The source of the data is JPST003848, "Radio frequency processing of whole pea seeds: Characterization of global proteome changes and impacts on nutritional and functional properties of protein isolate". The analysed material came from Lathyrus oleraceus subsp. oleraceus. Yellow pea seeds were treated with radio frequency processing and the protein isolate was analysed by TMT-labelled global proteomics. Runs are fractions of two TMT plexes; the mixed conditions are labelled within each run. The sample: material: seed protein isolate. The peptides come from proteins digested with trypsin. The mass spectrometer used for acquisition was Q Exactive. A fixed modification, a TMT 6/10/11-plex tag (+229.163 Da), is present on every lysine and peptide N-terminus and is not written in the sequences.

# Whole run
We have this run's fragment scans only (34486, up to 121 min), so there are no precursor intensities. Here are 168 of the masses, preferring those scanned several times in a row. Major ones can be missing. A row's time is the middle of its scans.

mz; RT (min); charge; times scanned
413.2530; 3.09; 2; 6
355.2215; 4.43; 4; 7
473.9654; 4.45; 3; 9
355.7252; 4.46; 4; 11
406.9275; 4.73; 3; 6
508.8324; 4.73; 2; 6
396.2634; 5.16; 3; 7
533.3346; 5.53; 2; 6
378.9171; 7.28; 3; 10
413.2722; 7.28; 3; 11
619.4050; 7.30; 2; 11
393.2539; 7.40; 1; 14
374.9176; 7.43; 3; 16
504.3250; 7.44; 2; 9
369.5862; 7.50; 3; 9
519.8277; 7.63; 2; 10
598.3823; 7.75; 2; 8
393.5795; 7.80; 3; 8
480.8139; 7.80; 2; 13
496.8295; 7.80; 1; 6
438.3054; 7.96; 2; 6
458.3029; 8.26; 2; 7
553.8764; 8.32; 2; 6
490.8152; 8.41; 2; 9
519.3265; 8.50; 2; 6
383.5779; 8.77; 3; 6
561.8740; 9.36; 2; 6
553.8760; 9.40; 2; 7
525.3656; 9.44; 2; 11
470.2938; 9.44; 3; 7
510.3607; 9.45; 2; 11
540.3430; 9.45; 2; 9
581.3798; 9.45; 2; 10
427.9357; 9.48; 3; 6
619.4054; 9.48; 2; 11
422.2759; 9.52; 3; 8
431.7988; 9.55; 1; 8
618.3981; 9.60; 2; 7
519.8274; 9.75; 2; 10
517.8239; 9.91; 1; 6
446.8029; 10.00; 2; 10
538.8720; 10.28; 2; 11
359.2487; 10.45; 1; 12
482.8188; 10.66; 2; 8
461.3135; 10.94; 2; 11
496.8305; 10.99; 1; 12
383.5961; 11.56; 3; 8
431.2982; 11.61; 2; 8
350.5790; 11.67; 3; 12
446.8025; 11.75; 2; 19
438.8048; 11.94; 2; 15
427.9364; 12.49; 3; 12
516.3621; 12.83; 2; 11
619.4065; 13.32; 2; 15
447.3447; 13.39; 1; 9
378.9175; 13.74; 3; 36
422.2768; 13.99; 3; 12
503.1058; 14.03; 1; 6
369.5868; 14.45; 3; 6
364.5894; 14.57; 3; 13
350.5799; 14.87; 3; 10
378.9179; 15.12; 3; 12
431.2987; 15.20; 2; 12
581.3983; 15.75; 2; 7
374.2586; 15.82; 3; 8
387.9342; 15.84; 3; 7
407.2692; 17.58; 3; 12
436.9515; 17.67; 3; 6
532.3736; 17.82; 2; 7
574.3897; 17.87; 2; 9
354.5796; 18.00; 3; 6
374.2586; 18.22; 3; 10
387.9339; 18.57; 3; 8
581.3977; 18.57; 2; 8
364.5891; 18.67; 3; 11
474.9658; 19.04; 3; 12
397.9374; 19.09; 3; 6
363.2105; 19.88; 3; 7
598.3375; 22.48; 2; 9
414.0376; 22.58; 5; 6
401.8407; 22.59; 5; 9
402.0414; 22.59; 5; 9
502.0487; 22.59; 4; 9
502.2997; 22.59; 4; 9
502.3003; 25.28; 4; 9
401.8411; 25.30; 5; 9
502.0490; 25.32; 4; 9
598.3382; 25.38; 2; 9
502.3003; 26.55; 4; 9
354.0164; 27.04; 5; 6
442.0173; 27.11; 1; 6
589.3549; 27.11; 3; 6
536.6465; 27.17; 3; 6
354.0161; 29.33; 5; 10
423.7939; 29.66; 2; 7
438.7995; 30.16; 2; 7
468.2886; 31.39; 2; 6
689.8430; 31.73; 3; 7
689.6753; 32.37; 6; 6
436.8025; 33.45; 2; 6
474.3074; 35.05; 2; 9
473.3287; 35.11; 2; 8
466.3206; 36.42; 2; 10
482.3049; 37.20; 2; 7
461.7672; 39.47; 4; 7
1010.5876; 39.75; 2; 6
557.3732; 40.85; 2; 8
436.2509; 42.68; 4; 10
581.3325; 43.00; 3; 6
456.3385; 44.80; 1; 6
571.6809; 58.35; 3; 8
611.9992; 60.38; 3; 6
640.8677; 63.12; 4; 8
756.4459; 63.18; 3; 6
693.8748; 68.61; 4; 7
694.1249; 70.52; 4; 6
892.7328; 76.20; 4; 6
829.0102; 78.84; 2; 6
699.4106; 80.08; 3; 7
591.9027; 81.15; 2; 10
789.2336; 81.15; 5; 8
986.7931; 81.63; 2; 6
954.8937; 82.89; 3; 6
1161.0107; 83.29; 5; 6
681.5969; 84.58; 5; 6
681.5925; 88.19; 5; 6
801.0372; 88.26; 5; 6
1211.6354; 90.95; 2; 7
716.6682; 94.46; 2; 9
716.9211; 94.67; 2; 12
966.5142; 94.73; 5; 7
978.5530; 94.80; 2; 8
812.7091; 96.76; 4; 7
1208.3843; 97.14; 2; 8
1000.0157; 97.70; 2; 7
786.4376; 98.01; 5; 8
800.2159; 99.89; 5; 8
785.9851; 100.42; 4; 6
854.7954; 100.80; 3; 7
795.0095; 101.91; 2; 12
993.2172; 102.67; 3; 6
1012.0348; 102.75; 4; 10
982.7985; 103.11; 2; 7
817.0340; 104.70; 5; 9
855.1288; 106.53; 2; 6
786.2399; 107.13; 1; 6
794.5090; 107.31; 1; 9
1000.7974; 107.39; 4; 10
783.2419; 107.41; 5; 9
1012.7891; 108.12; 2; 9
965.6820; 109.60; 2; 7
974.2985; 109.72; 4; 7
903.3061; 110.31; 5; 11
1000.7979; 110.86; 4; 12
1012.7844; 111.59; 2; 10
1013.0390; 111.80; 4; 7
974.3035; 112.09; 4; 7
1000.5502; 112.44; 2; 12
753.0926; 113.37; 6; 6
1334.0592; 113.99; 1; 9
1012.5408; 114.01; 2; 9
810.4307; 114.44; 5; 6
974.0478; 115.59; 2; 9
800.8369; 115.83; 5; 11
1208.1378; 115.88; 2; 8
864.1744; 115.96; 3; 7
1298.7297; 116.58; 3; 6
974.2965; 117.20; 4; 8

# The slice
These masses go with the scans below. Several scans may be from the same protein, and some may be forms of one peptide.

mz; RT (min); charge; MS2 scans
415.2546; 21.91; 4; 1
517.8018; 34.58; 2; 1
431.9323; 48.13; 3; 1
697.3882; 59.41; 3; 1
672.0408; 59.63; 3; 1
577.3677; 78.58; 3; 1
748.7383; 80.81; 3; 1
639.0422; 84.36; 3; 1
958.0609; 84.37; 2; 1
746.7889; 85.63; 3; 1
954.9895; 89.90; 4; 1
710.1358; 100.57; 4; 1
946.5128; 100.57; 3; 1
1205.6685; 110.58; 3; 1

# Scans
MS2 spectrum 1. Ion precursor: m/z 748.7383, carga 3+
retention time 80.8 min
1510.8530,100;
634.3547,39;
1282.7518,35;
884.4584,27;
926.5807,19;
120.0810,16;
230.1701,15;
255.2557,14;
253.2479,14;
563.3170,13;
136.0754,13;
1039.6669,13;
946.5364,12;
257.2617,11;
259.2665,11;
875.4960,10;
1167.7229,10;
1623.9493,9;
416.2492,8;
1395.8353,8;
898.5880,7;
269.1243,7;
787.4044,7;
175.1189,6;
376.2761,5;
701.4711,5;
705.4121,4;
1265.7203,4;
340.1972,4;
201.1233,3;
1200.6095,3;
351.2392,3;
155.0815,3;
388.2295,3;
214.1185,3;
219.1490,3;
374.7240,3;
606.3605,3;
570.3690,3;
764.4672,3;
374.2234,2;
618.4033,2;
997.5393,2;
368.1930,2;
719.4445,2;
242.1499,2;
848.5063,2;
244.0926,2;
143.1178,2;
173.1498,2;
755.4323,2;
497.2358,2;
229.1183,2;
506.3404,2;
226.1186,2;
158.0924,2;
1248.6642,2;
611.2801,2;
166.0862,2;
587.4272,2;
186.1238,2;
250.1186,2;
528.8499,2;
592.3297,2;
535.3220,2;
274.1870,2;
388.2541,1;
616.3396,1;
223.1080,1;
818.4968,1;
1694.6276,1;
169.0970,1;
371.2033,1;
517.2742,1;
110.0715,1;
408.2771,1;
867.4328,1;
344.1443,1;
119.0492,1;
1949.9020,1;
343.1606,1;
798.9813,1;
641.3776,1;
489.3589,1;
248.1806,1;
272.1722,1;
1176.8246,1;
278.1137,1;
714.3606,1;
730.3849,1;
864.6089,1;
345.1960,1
Possible identities:
#1 WFALQAVSDIPGNVENVR, probability 0.99
From: Puromycin-sensitive aminopeptidase (KIW84_070865, A0A9D4ZV57)
Fragment ions: 120.0810 -> immonium F | 158.0924 -> y1-17 | 175.1189 -> y1 | 230.1701 -> tag ion | 269.1243 -> PGN internal | 274.1870 -> y2 | 343.1606 -> NVE internal | 368.1930 -> PGNV internal | 371.2033 -> y3-17 | 388.2295 -> y3 | 388.2541 -> a1 | 416.2492 -> b1 | 497.2358 -> PGNVE internal | 517.2742 -> y4 | 535.3220 -> a2 | 563.3170 -> b2 | 606.3605 -> a3 | 611.2801 -> PGNVEN internal | 616.3396 -> y5 | 634.3547 -> b3 | 730.3849 -> y6 | 787.4044 -> y7 | 867.4328 -> y8-17 | 875.4960 -> b5 | 884.4584 -> y8 | 946.5364 -> b6 | 997.5393 -> y9

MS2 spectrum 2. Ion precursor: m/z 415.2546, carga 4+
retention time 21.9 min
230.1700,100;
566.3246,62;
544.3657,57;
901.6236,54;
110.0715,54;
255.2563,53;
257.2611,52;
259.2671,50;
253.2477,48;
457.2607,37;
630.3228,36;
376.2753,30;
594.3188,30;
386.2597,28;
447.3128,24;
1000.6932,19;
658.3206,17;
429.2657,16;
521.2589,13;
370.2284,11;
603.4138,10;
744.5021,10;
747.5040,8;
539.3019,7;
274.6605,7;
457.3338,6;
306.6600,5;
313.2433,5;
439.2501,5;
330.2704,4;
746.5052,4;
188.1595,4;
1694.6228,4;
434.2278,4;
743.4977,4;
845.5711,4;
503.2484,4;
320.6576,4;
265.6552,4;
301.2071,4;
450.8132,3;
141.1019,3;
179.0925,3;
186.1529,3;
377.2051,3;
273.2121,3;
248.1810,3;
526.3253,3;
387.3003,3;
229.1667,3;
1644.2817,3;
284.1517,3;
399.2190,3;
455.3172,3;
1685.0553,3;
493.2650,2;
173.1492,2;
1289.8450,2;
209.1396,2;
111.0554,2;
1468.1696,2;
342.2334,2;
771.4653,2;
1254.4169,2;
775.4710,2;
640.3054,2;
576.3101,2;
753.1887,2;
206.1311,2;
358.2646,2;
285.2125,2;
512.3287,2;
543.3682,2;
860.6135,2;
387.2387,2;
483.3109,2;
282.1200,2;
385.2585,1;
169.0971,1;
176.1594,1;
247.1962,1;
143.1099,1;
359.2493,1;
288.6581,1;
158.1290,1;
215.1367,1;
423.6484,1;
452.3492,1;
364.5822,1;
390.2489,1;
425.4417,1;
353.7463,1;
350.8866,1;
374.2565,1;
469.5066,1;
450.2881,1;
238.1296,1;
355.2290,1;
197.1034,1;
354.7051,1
Possible identities:
#1 M(+15.99)GSHVKPAK, probability 0.99
From: VOC domain-containing protein (KIW84_075951, A0A9D4VV01)
Fragment ions: 110.0715 -> immonium H | 230.1700 -> tag ion | 282.1200 -> GSH internal | 320.6576 -> b4-18^2 | 358.2646 -> y1-18 | 359.2493 -> y1-17 | 370.2284 -> b2-64 | 376.2753 -> y1 | 377.2051 -> b1 | 434.2278 -> b2 | 447.3128 -> y2 | 457.2607 -> b3-64 | 493.2650 -> a3 | 503.2484 -> b3-18 | 521.2589 -> b3 | 544.3657 -> y3 | 594.3188 -> b4-64 | 630.3228 -> a4 | 640.3054 -> b4-18 | 658.3206 -> b4 | 901.6236 -> y4 | 1000.6932 -> y5

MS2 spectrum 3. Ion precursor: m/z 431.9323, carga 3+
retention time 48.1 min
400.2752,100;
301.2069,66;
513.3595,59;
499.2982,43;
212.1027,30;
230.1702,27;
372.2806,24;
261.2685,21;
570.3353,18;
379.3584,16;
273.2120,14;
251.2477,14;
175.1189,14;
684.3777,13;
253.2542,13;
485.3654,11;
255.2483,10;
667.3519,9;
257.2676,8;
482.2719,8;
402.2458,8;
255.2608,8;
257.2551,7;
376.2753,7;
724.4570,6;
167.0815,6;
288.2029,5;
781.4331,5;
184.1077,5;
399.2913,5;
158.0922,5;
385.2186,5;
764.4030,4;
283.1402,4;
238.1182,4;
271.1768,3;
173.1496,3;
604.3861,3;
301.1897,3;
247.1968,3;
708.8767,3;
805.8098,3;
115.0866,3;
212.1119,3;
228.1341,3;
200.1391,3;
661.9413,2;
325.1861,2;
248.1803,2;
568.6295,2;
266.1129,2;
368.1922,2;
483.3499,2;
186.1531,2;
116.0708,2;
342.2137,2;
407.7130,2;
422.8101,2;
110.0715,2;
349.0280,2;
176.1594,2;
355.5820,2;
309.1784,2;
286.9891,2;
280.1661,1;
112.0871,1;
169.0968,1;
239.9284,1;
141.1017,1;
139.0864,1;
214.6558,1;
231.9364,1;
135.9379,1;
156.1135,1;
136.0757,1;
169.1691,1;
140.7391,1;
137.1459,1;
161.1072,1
Possible identities:
#1 AVIPNAPNLR, probability 0.99
From: Mitochondrial peripheral inner membrane protein (KIW84_051391, A0A9D4WPD0)
Fragment ions: 112.0871 -> immonium R-17 | 141.1017 -> AP-28 internal | 158.0922 -> y1-17 | 169.0968 -> AP internal | 175.1189 -> y1 | 184.1077 -> PN-28 internal | 200.1391 -> NL-28 internal | 212.1027 -> PN internal | 228.1341 -> NL internal | 230.1702 -> tag ion | 271.1768 -> y2-17 | 273.2120 -> a1 | 283.1402 -> PNA internal | 288.2029 -> y2 | 301.2069 -> b1 | 325.1861 -> IPN internal | 372.2806 -> a2 | 385.2186 -> y3-17 | 400.2752 -> b2 | 402.2458 -> y3 | 482.2719 -> y4-17 | 485.3654 -> a3 | 499.2982 -> y4 | 513.3595 -> b3 | 570.3353 -> y5 | 667.3519 -> y6-17 | 684.3777 -> y6 | 724.4570 -> b5 | 764.4030 -> y7-17 | 781.4331 -> y7

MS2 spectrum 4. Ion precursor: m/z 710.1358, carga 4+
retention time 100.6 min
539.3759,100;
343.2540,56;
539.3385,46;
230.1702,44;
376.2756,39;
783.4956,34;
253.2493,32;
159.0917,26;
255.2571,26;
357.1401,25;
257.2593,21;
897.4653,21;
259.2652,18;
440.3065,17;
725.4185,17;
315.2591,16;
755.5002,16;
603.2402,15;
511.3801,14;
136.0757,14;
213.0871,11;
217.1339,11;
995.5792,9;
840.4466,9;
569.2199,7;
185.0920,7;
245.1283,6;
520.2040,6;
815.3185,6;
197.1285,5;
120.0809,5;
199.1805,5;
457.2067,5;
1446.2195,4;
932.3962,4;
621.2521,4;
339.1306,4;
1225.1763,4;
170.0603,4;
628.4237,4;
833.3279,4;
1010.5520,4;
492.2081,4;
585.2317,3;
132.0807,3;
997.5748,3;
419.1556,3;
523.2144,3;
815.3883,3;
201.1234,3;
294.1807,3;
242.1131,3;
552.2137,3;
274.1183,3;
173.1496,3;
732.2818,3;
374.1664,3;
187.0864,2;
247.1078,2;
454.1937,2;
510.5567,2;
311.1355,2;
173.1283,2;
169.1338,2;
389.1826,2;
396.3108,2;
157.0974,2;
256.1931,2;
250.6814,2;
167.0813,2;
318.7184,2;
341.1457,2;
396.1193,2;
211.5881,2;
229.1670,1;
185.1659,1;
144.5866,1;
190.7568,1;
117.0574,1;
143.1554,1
Possible identities:
#1 IPVPFPDPSGDYTVLIGDWYK, probability 0.99
From: L-ascorbate oxidase homolog (KIW84_050342, A0A9D4WJ48)
Fragment ions: 120.0809 -> immonium F | 136.0757 -> immonium Y | 157.0974 -> PS-28 internal | 159.0917 -> immonium W | 167.0813 -> PS-18 internal | 169.1338 -> PV-28 internal | 173.1283 -> TV-28 internal | 185.0920 -> PS internal | 197.1285 -> PV internal | 201.1234 -> TV internal | 213.0871 -> PD internal | 217.1339 -> PF-28 internal | 230.1702 -> tag ion | 242.1131 -> PSG internal | 245.1283 -> PF internal | 294.1807 -> PVP internal | 315.2591 -> a1 | 343.2540 -> b1 | 357.1401 -> DPSG internal | 376.2756 -> y1 | 440.3065 -> b2 | 454.1937 -> PDPSG internal | 457.2067 -> PFPD internal | 511.3801 -> a3 | 520.2040 -> PSGDY internal | 539.3385 -> y2 | 539.3759 -> b3 | 569.2199 -> PDPSGD internal | 621.2521 -> PSGDYT internal | 725.4185 -> y3 | 755.5002 -> a5 | 783.4956 -> b5 | 840.4466 -> y4 | 897.4653 -> y5 | 995.5792 -> b7 | 1010.5520 -> y6

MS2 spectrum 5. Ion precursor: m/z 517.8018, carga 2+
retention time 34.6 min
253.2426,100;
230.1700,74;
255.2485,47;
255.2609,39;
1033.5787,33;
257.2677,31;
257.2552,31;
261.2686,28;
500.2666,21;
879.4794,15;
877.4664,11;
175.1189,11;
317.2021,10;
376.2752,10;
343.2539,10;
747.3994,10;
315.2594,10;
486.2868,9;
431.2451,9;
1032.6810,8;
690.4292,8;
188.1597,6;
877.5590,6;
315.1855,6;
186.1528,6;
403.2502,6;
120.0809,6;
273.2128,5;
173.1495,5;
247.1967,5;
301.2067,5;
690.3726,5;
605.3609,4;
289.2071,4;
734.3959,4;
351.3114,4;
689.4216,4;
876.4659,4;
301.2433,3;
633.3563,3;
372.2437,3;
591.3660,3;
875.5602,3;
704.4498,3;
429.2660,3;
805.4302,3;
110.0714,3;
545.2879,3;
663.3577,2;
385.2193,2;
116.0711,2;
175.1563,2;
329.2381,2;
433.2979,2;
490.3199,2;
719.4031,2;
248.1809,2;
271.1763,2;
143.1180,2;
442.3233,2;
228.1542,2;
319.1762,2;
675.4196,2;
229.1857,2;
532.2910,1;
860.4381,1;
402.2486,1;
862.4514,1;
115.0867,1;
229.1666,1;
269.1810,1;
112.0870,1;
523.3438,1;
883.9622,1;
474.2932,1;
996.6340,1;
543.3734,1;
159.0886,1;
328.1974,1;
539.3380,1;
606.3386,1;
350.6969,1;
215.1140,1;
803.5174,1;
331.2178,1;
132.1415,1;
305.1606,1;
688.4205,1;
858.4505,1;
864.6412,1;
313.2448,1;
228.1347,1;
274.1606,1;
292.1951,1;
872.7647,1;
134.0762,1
Possible identities:
#1 AAGGFGGIR, probability 0.90
From: L-ascorbate oxidase homolog (KIW84_050342, A0A9D4WJ48)
Fragment ions: 112.0870 -> immonium R-17 | 120.0809 -> immonium F | 175.1189 -> y1 | 230.1700 -> tag ion | 271.1763 -> y2-17 | 273.2128 -> a1 | 301.2067 -> b1 | 328.1974 -> y3-17 | 372.2437 -> b2 | 385.2193 -> y4-17 | 402.2486 -> y4 | 429.2660 -> b3 | 486.2868 -> b4 | 532.2910 -> y5-17 | 605.3609 -> a5 | 606.3386 -> y6 | 633.3563 -> b5 | 663.3577 -> y7 | 690.3726 -> b6 | 719.4031 -> a7 | 734.3959 -> y8 | 747.3994 -> b7

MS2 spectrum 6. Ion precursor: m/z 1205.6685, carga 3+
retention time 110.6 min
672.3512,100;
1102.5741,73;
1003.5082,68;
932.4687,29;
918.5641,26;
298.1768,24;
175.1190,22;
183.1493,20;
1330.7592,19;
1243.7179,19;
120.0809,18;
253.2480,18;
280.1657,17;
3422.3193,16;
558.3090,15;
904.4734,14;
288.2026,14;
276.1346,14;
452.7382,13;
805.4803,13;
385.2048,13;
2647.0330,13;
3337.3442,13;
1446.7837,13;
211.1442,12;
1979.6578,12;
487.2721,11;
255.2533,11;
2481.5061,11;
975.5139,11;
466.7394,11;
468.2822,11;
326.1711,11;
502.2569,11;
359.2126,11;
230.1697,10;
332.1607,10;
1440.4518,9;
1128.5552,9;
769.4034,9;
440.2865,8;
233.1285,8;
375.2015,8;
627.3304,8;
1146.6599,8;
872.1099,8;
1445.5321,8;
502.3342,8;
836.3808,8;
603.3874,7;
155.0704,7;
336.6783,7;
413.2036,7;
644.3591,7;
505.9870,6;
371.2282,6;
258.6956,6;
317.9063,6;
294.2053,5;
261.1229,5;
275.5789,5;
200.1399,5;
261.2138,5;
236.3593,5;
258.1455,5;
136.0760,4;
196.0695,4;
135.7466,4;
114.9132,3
Possible identities:
#1 EQANPYAVPISLGIFQVLDSPLDITTTTIIR, probability 0.99
From: Ethanolamine-phosphate cytidylyltransferase (KIW84_033847, A0A9D4XZ43)
Fragment ions: 120.0809 -> immonium F | 136.0760 -> immonium Y | 175.1190 -> y1 | 183.1493 -> PI-28 internal | 211.1442 -> PI internal | 230.1697 -> tag ion | 233.1285 -> PY-28 internal | 258.1455 -> SLG internal | 261.1229 -> PY internal | 276.1346 -> FQ internal | 280.1657 -> PIS-18 internal | 288.2026 -> y2 | 298.1768 -> PIS internal | 326.1711 -> PLD internal | 332.1607 -> PYA internal | 359.2126 -> b1 | 371.2282 -> ISLG internal | 375.2015 -> FQV internal | 413.2036 -> LDSP internal | 468.2822 -> PISLG internal | 487.2721 -> b2 | 502.3342 -> y4 | 558.3090 -> b3 | 603.3874 -> y5 | 644.3591 -> a4 | 672.3512 -> b4 | 769.4034 -> b5 | 805.4803 -> y7 | 904.4734 -> a6 | 918.5641 -> y8 | 932.4687 -> b6 | 975.5139 -> a7 | 1003.5082 -> b7 | 1102.5741 -> b8 | 1243.7179 -> y11 | 1330.7592 -> y12

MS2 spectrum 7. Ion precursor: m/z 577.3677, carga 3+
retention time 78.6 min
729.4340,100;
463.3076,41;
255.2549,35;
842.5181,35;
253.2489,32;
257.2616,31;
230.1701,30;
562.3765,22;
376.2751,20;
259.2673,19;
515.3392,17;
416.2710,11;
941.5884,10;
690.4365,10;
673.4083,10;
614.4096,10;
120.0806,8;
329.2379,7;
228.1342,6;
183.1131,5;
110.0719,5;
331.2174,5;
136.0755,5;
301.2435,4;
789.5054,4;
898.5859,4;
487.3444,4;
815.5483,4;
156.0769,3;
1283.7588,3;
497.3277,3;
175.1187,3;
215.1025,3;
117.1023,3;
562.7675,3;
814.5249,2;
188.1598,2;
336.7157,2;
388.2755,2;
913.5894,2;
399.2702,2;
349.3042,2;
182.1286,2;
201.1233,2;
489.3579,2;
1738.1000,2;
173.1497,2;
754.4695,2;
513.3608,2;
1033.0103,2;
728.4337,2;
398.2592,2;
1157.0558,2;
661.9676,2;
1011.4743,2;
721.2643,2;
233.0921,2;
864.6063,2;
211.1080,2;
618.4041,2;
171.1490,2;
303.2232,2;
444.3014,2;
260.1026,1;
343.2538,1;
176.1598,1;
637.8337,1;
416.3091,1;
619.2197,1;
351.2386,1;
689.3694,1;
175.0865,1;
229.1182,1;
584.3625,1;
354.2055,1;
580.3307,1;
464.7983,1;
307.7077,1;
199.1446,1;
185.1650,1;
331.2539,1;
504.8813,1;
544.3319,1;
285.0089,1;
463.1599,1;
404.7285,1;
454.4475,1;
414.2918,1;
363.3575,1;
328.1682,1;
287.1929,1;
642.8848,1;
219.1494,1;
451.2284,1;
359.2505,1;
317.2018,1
Possible identities:
#1 VSVVDLVVQVSK, probability 0.99
From: Glyceraldehyde-3-phosphate dehydrogenase A, chloroplastic (GAPA, P12858)
Fragment ions: 171.1490 -> VV-28 internal | 199.1446 -> VV internal | 201.1233 -> DL-28 internal | 215.1025 -> VD internal | 228.1342 -> VQ internal | 229.1182 -> DL internal | 230.1701 -> tag ion | 301.2435 -> a1 | 329.2379 -> b1 | 336.7157 -> y4-18^2 | 359.2505 -> y1-17 | 376.2751 -> y1 | 388.2755 -> a2 | 398.2592 -> b2-18 | 416.2710 -> b2 | 463.3076 -> y2 | 487.3444 -> a3 | 497.3277 -> b3-18 | 515.3392 -> b3 | 562.3765 -> y3 | 614.4096 -> b4 | 673.4083 -> y4-17 | 690.4365 -> y4 | 729.4340 -> b5 | 789.5054 -> y5 | 814.5249 -> a6 | 842.5181 -> b6 | 913.5894 -> a7 | 941.5884 -> b7

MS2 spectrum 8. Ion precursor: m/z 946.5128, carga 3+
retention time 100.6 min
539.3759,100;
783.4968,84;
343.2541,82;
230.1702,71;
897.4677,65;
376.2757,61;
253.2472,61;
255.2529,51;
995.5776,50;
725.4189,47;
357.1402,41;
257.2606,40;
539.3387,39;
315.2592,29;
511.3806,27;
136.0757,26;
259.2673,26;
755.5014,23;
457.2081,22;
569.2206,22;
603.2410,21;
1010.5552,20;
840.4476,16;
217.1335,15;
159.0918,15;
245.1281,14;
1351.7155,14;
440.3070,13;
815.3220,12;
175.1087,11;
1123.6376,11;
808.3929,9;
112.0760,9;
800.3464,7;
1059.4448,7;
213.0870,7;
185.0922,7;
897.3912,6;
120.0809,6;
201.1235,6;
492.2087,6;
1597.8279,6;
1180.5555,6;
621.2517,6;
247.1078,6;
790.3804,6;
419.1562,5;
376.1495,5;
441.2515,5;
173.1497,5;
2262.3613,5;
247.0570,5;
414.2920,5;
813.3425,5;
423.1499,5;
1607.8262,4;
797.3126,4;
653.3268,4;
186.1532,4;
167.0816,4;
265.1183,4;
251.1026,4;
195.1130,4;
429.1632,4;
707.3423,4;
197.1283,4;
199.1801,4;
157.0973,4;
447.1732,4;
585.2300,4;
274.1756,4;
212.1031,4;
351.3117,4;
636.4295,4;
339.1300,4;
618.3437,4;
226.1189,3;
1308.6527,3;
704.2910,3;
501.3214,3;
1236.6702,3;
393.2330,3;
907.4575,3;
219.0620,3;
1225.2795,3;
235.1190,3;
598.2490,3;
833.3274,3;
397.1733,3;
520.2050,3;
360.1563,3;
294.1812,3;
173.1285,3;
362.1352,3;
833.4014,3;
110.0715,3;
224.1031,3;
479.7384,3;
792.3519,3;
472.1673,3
Same neutral mass as scan 4, in a different charge state and at about the same time. Shared peaks include scan 4's b5, b7, y1, y2, y3, y4, y5 and y6.
Possible identities:
#1 IPVPFPDPSGDYTVLIGDWYK, probability 0.99
From: L-ascorbate oxidase homolog (KIW84_050342, A0A9D4WJ48)
Fragment ions: 120.0809 -> immonium F | 136.0757 -> immonium Y | 157.0973 -> PS-28 internal | 159.0918 -> immonium W | 167.0816 -> PS-18 internal | 173.1285 -> TV-28 internal | 185.0922 -> PS internal | 197.1283 -> PV internal | 201.1235 -> TV internal | 213.0870 -> PD internal | 217.1335 -> PF-28 internal | 230.1702 -> tag ion | 245.1281 -> PF internal | 247.1078 -> YT-18 internal | 265.1183 -> YT internal | 294.1812 -> PVP internal | 315.2592 -> a1 | 343.2541 -> b1 | 357.1402 -> DPSG internal | 360.1563 -> FPD internal | 376.2757 -> y1 | 397.1733 -> PDPS internal | 423.1499 -> SGDY internal | 440.3070 -> b2 | 441.2515 -> PVPF internal | 457.2081 -> PFPD internal | 511.3806 -> a3 | 520.2050 -> PSGDY internal | 539.3387 -> y2 | 539.3759 -> b3 | 569.2206 -> PDPSGD internal | 621.2517 -> PSGDYT internal | 636.4295 -> b4 | 653.3268 -> PVPFPD internal | 725.4189 -> y3 | 755.5014 -> a5 | 783.4968 -> b5 | 840.4476 -> y4 | 897.4677 -> y5 | 995.5776 -> b7 | 1010.5552 -> y6 | 1123.6376 -> y7 | 1351.7155 -> b11

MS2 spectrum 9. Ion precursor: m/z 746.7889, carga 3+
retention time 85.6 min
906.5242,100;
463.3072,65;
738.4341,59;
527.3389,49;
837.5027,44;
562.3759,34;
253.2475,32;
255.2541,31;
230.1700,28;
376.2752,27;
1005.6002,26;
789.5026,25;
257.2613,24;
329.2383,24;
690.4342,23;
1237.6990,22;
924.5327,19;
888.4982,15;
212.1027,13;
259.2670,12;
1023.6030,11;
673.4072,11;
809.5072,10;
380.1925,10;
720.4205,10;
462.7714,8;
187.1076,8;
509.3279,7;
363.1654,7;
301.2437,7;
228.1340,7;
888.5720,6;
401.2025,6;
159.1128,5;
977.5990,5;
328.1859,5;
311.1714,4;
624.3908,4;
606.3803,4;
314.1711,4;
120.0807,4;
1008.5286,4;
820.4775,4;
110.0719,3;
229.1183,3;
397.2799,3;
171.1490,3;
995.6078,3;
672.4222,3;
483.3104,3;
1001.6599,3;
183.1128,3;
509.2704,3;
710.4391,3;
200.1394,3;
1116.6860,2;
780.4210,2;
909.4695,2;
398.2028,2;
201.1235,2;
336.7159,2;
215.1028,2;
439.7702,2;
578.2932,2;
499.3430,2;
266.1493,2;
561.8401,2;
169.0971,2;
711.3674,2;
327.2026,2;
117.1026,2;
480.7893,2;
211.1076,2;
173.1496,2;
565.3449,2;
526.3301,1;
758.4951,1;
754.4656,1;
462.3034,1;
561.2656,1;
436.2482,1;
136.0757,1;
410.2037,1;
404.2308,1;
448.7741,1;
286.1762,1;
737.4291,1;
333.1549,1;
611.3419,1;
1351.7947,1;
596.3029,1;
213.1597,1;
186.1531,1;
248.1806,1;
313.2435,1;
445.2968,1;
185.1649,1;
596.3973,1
Against scan 7, the neutral mass is about 508.26 Da heavier. Recurring here: that scan's b1, y1, y2, y3, y4 and y5. Moved by the same mass: that scan's b2 to 924.5327 (b7 here), b3 to 1023.6030 (b8 here), b5 to 1237.6990 (b10 here).
Possible identities:
#1 VPTPNVSVVDLVVQVSK, probability 0.99
From: Glyceraldehyde-3-phosphate dehydrogenase A, chloroplastic (GAPA, P12858)
Fragment ions: 159.1128 -> VS-28 internal | 169.0971 -> VS-18 internal | 185.1649 -> LV-28 internal | 187.1076 -> VS internal | 200.1394 -> VQ-28 internal | 201.1235 -> DL-28 internal | 212.1027 -> PN internal | 213.1597 -> LV internal | 215.1028 -> VD internal | 228.1340 -> VQ internal | 229.1183 -> DL internal | 230.1700 -> tag ion | 286.1762 -> VSV internal | 301.2437 -> a1 | 311.1714 -> PNV internal | 314.1711 -> VVD internal | 327.2026 -> VVQ internal | 328.1859 -> VDL internal | 329.2383 -> b1 | 336.7159 -> y4-18^2 | 376.2752 -> y1 | 398.2028 -> PNVS internal | 401.2025 -> SVVD internal | 410.2037 -> PTPN internal | 445.2968 -> y2-18 | 463.3072 -> y2 | 499.3430 -> a3 | 509.2704 -> PTPNV internal | 509.3279 -> b3-18 | 527.3389 -> b3 | 562.3759 -> y3 | 596.3029 -> PTPNVS internal | 596.3973 -> a4 | 606.3803 -> b4-18 | 624.3908 -> b4 | 672.4222 -> y4-18 | 673.4072 -> y4-17 | 690.4342 -> y4 | 710.4391 -> a5 | 720.4205 -> b5-18 | 738.4341 -> b5 | 789.5026 -> y5 | 809.5072 -> a6 | 820.4775 -> b6-17 | 837.5027 -> b6 | 888.5720 -> y6 | 906.5242 -> b7-18 | 924.5327 -> b7 | 995.6078 -> a8 | 1001.6599 -> y7 | 1005.6002 -> b8-18 | 1023.6030 -> b8 | 1116.6860 -> y8 | 1237.6990 -> b10

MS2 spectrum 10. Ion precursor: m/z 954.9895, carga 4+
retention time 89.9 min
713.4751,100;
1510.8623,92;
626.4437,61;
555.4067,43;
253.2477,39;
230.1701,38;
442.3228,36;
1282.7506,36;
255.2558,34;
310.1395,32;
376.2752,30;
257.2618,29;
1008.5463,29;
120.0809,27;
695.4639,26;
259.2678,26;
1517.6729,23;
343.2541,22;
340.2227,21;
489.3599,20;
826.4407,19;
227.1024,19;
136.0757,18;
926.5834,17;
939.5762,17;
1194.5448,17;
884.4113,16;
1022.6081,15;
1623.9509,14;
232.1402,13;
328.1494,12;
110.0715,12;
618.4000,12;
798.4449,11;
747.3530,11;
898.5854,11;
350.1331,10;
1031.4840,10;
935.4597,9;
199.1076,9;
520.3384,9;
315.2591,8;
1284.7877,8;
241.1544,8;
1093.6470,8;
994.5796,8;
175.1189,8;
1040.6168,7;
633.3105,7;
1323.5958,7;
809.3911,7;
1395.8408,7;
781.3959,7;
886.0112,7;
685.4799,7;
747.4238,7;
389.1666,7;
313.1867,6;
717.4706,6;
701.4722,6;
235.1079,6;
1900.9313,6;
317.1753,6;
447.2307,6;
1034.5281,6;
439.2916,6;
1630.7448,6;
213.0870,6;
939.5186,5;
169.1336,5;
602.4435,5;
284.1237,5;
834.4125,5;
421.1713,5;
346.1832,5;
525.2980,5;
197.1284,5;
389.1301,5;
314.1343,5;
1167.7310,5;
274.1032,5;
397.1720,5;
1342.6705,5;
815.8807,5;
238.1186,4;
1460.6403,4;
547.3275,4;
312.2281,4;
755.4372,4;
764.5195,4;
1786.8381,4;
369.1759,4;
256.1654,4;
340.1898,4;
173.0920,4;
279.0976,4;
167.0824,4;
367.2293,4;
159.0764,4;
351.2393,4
Possible identities:
#1 LVLASPETASDADYAAILGVIGHEYFHNWTGNR, probability 0.99
From: Puromycin-sensitive aminopeptidase (KIW84_070865, A0A9D4ZV57)
Fragment ions: 110.0715 -> immonium H | 120.0809 -> immonium F | 136.0757 -> immonium Y | 175.1189 -> y1 | 230.1701 -> tag ion | 256.1654 -> AAI internal | 274.1032 -> ASD internal | 310.1395 -> PET-18 internal | 314.1343 -> SPE internal | 315.2591 -> a1 | 328.1494 -> PET internal | 343.2541 -> b1 | 346.1832 -> y3 | 350.1331 -> ADY internal | 389.1301 -> SDAD internal | 389.1666 -> ETAS internal | 421.1713 -> ADYA internal | 442.3228 -> b2 | 447.2307 -> y4 | 555.4067 -> b3 | 626.4437 -> b4 | 633.3105 -> y5 | 685.4799 -> a5 | 695.4639 -> b5-18 | 713.4751 -> b5 | 747.3530 -> y6 | 815.8807 -> y13^2 | 884.4113 -> y7 | 939.5762 -> b7 | 1022.6081 -> b8-18 | 1031.4840 -> y8 | 1040.6168 -> b8 | 1093.6470 -> b9-18 | 1194.5448 -> y9 | 1323.5958 -> y10 | 1460.6403 -> y11 | 1517.6729 -> y12 | 1630.7448 -> y13 | 1786.8381 -> y15

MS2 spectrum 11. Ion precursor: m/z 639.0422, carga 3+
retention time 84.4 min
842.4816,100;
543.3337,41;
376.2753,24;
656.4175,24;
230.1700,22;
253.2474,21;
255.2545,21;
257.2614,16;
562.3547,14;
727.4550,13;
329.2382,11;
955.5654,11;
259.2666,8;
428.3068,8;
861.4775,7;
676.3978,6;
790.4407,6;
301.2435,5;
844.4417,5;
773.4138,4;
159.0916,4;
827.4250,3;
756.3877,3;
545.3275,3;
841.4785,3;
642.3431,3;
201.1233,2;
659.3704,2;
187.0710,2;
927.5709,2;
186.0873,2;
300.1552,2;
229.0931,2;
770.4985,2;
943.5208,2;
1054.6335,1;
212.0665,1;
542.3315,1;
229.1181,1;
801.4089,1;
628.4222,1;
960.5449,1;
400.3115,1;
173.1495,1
Possible identities:
#1 VVDLADIVANNWK, probability 0.99
From: Glyceraldehyde-3-phosphate dehydrogenase A, chloroplastic (GAPA, P12858)
Fragment ions: 159.0916 -> immonium W | 186.0873 -> AN internal | 187.0710 -> AD internal | 201.1233 -> DL-28 internal | 229.0931 -> NN internal | 229.1181 -> DL internal | 230.1700 -> tag ion | 300.1552 -> DLA internal | 301.2435 -> a1 | 329.2382 -> b1 | 376.2753 -> y1 | 400.3115 -> a2 | 428.3068 -> b2 | 543.3337 -> b3 | 545.3275 -> y2-17 | 562.3547 -> y2 | 628.4222 -> a4 | 656.4175 -> b4 | 659.3704 -> y3-17 | 676.3978 -> y3 | 727.4550 -> b5 | 773.4138 -> y4-17 | 790.4407 -> y4 | 842.4816 -> b6 | 861.4775 -> y5 | 927.5709 -> a7 | 943.5208 -> y6-17 | 955.5654 -> b7 | 960.5449 -> y6 | 1054.6335 -> b8

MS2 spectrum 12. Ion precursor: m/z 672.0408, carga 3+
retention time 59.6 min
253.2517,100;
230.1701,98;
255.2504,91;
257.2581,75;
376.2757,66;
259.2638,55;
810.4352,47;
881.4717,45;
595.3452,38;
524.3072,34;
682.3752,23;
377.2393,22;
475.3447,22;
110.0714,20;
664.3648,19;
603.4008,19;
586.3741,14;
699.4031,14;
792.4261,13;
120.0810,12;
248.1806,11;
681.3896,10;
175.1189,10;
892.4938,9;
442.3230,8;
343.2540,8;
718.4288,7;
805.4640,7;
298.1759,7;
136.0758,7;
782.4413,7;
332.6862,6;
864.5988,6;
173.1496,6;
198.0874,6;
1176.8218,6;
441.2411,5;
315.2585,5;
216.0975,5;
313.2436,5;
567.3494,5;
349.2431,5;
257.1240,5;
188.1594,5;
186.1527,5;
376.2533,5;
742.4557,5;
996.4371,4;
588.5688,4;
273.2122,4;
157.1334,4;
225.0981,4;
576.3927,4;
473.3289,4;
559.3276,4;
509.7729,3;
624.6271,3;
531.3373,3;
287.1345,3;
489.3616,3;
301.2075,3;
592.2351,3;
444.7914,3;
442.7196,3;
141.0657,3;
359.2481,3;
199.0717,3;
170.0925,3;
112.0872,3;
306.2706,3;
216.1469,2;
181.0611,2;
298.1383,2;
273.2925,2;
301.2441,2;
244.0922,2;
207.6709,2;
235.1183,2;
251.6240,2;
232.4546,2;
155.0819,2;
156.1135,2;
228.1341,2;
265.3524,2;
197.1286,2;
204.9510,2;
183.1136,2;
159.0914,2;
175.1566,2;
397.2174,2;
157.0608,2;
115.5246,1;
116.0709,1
Possible identities:
#1 FFASQALQSSDQVK, probability 0.99
From: Phosphatase PP2A regulatory subunit A/Splicing factor 3B subunit 1-like HEAT repeat domain-containing protein (KIW84_011014, A0A9D5BC29)
Fragment ions: 120.0810 -> immonium F | 230.1701 -> tag ion | 287.1345 -> ASQ internal | 349.2431 -> a1 | 359.2481 -> y1-17 | 376.2757 -> y1 | 377.2393 -> b1 | 475.3447 -> y2 | 524.3072 -> b2 | 567.3494 -> a3 | 586.3741 -> y3-17 | 595.3452 -> b3 | 603.4008 -> y3 | 664.3648 -> b4-18 | 682.3752 -> b4 | 718.4288 -> y4 | 782.4413 -> a5 | 792.4261 -> b5-18 | 805.4640 -> y5 | 810.4352 -> b5 | 881.4717 -> b6 | 892.4938 -> y6

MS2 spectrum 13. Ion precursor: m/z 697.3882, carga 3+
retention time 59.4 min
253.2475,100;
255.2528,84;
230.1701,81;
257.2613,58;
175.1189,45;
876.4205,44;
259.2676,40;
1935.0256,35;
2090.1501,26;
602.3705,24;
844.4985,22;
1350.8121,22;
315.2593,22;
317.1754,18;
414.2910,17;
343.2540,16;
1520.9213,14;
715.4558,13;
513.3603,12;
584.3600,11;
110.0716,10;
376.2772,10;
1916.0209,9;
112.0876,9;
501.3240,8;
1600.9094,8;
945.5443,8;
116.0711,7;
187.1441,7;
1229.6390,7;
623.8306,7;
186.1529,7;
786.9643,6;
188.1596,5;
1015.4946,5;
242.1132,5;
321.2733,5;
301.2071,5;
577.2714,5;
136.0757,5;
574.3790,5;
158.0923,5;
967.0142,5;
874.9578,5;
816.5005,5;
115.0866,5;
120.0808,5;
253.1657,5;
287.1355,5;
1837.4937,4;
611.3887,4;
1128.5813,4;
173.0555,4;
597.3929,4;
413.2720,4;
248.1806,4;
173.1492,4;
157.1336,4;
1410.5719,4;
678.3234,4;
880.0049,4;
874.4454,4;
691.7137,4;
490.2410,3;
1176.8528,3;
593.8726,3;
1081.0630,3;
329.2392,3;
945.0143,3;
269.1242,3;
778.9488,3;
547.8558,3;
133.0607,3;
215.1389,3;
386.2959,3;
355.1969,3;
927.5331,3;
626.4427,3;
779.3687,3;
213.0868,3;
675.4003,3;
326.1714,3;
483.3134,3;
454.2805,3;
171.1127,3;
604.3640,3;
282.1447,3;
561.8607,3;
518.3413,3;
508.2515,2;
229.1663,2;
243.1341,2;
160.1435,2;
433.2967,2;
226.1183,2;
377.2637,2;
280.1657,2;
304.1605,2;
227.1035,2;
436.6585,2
Possible identities:
#1 IASTLETLRPTTSWER, probability 0.99
From: Sec23/sec24 transport family protein (KIW84_074406, A0A9D4ZYJ1)
Fragment ions: 112.0876 -> immonium R-17 | 158.0923 -> y1-17 | 175.1189 -> y1 | 230.1701 -> tag ion | 287.1355 -> y2-17 | 304.1605 -> y2 | 315.2593 -> a1 | 343.2540 -> b1 | 386.2959 -> a2 | 414.2910 -> b2 | 483.3134 -> b3-18 | 490.2410 -> y3 | 501.3240 -> b3 | 508.2515 -> y8-17^2 | 574.3790 -> a4 | 577.2714 -> y4 | 584.3600 -> b4-18 | 602.3705 -> b4 | 623.8306 -> y10^2 | 678.3234 -> y5 | 691.7137 -> parent-17^3 | 715.4558 -> b5 | 779.3687 -> y6 | 816.5005 -> a6 | 844.4985 -> b6 | 874.4454 -> y15^2 | 876.4205 -> y7 | 927.5331 -> b7-18 | 945.5443 -> b7 | 1015.4946 -> y8-17 | 1128.5813 -> y9-17 | 1600.9094 -> b13 | 1916.0209 -> b15 | 2090.1501 -> parent

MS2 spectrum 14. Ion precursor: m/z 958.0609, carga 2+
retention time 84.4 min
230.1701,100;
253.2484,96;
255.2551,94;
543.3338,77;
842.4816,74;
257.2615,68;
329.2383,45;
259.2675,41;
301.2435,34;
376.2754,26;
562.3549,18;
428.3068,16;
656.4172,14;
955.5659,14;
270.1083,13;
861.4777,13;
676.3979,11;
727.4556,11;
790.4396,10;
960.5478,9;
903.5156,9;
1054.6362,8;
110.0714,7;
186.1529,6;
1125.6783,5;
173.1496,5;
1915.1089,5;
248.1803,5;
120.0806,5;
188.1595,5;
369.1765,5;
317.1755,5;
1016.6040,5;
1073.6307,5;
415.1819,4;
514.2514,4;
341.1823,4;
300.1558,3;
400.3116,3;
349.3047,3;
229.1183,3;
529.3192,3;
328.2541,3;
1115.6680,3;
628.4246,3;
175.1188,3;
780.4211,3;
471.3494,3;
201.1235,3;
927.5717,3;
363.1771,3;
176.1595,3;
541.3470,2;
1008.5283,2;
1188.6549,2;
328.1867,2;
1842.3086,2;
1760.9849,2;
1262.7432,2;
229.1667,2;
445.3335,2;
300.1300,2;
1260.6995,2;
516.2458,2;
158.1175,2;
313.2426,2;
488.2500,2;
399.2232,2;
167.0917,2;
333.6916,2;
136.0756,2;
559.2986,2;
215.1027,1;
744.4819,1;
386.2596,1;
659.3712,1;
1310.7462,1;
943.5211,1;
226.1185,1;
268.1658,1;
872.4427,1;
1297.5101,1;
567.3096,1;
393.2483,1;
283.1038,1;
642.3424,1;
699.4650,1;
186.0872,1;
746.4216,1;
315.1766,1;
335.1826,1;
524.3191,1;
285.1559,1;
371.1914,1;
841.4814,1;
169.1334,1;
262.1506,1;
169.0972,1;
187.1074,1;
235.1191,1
The same neutral mass as scan 11, at another charge and at about the same time. Recurring here: that scan's b7, b8, y1, y2, y3, y4, y5 and y6.
Possible identities:
#1 VVDLADIVANNWK, probability 0.99
From: Glyceraldehyde-3-phosphate dehydrogenase A, chloroplastic (GAPA, P12858)
Fragment ions: 186.0872 -> AN internal | 187.1074 -> VD-28 internal | 201.1235 -> DL-28 internal | 215.1027 -> VD internal | 229.1183 -> DL internal | 230.1701 -> tag ion | 285.1559 -> VAN internal | 300.1300 -> ANN internal | 300.1558 -> DLA internal | 301.2435 -> a1 | 328.1867 -> VDL internal | 329.2383 -> b1 | 376.2754 -> y1 | 399.2232 -> VDLA internal | 400.3116 -> a2 | 415.1819 -> DLAD internal | 428.3068 -> b2 | 543.3338 -> b3 | 562.3549 -> y2 | 628.4246 -> a4 | 656.4172 -> b4 | 659.3712 -> y3-17 | 676.3979 -> y3 | 699.4650 -> a5 | 727.4556 -> b5 | 790.4396 -> y4 | 842.4816 -> b6 | 861.4777 -> y5 | 927.5717 -> a7 | 943.5211 -> y6-17 | 955.5659 -> b7 | 960.5478 -> y6 | 1054.6362 -> b8 | 1073.6307 -> y7 | 1125.6783 -> b9 | 1188.6549 -> y8 | 1915.1089 -> parent

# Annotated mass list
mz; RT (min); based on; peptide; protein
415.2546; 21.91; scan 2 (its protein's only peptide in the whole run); M(+15.99)GSHVKPAK; VOC domain-containing protein (A0A9D4VV01) (rests on one peptide)
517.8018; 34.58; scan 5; AAGGFGGIR; L-ascorbate oxidase homolog (A0A9D4WJ48)
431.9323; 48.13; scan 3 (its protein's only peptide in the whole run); AVIPNAPNLR; Mitochondrial peripheral inner membrane protein (A0A9D4WPD0) (rests on one peptide)
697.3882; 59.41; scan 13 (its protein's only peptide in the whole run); IASTLETLRPTTSWER; Sec23/sec24 transport family protein (A0A9D4ZYJ1) (rests on one peptide)
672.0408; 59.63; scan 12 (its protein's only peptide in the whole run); FFASQALQSSDQVK; Phosphatase PP2A regulatory subunit A/Splicing factor 3B subunit 1-like HEAT repeat domain-containing protein (A0A9D5BC29) (rests on one peptide)
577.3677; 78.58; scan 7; VSVVDLVVQVSK; GAPA
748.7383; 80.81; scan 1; WFALQAVSDIPGNVENVR; Puromycin-sensitive aminopeptidase (A0A9D4ZV57)
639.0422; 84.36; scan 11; VVDLADIVANNWK; GAPA
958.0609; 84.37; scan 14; VVDLADIVANNWK; GAPA
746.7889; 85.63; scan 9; VPTPNVSVVDLVVQVSK; GAPA
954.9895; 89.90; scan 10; LVLASPETASDADYAAILGVIGHEYFHNWTGNR; Puromycin-sensitive aminopeptidase (A0A9D4ZV57)
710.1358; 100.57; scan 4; IPVPFPDPSGDYTVLIGDWYK; L-ascorbate oxidase homolog (A0A9D4WJ48)
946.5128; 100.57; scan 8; IPVPFPDPSGDYTVLIGDWYK; L-ascorbate oxidase homolog (A0A9D4WJ48)
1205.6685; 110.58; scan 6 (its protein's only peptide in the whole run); EQANPYAVPISLGIFQVLDSPLDITTTTIIR; Ethanolamine-phosphate cytidylyltransferase (A0A9D4XZ43) (rests on one peptide)

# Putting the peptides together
- Scans 1 and 10: 2 peptides of Puromycin-sensitive aminopeptidase (KIW84_070865, A0A9D4ZV57). These scans cover residues 372-404 and 860-877 of its 981 residues.
- Scans 4, 5 and 8: 2 peptides of L-ascorbate oxidase homolog (KIW84_050342, A0A9D4WJ48). These scans cover residues 137-145 and 152-172 of its 544 residues.
- Scans 7, 9, 11 and 14: 3 peptides of Glyceraldehyde-3-phosphate dehydrogenase A, chloroplastic (GAPA, P12858). These scans cover residues 304-320 and 393-405 of its 405 residues.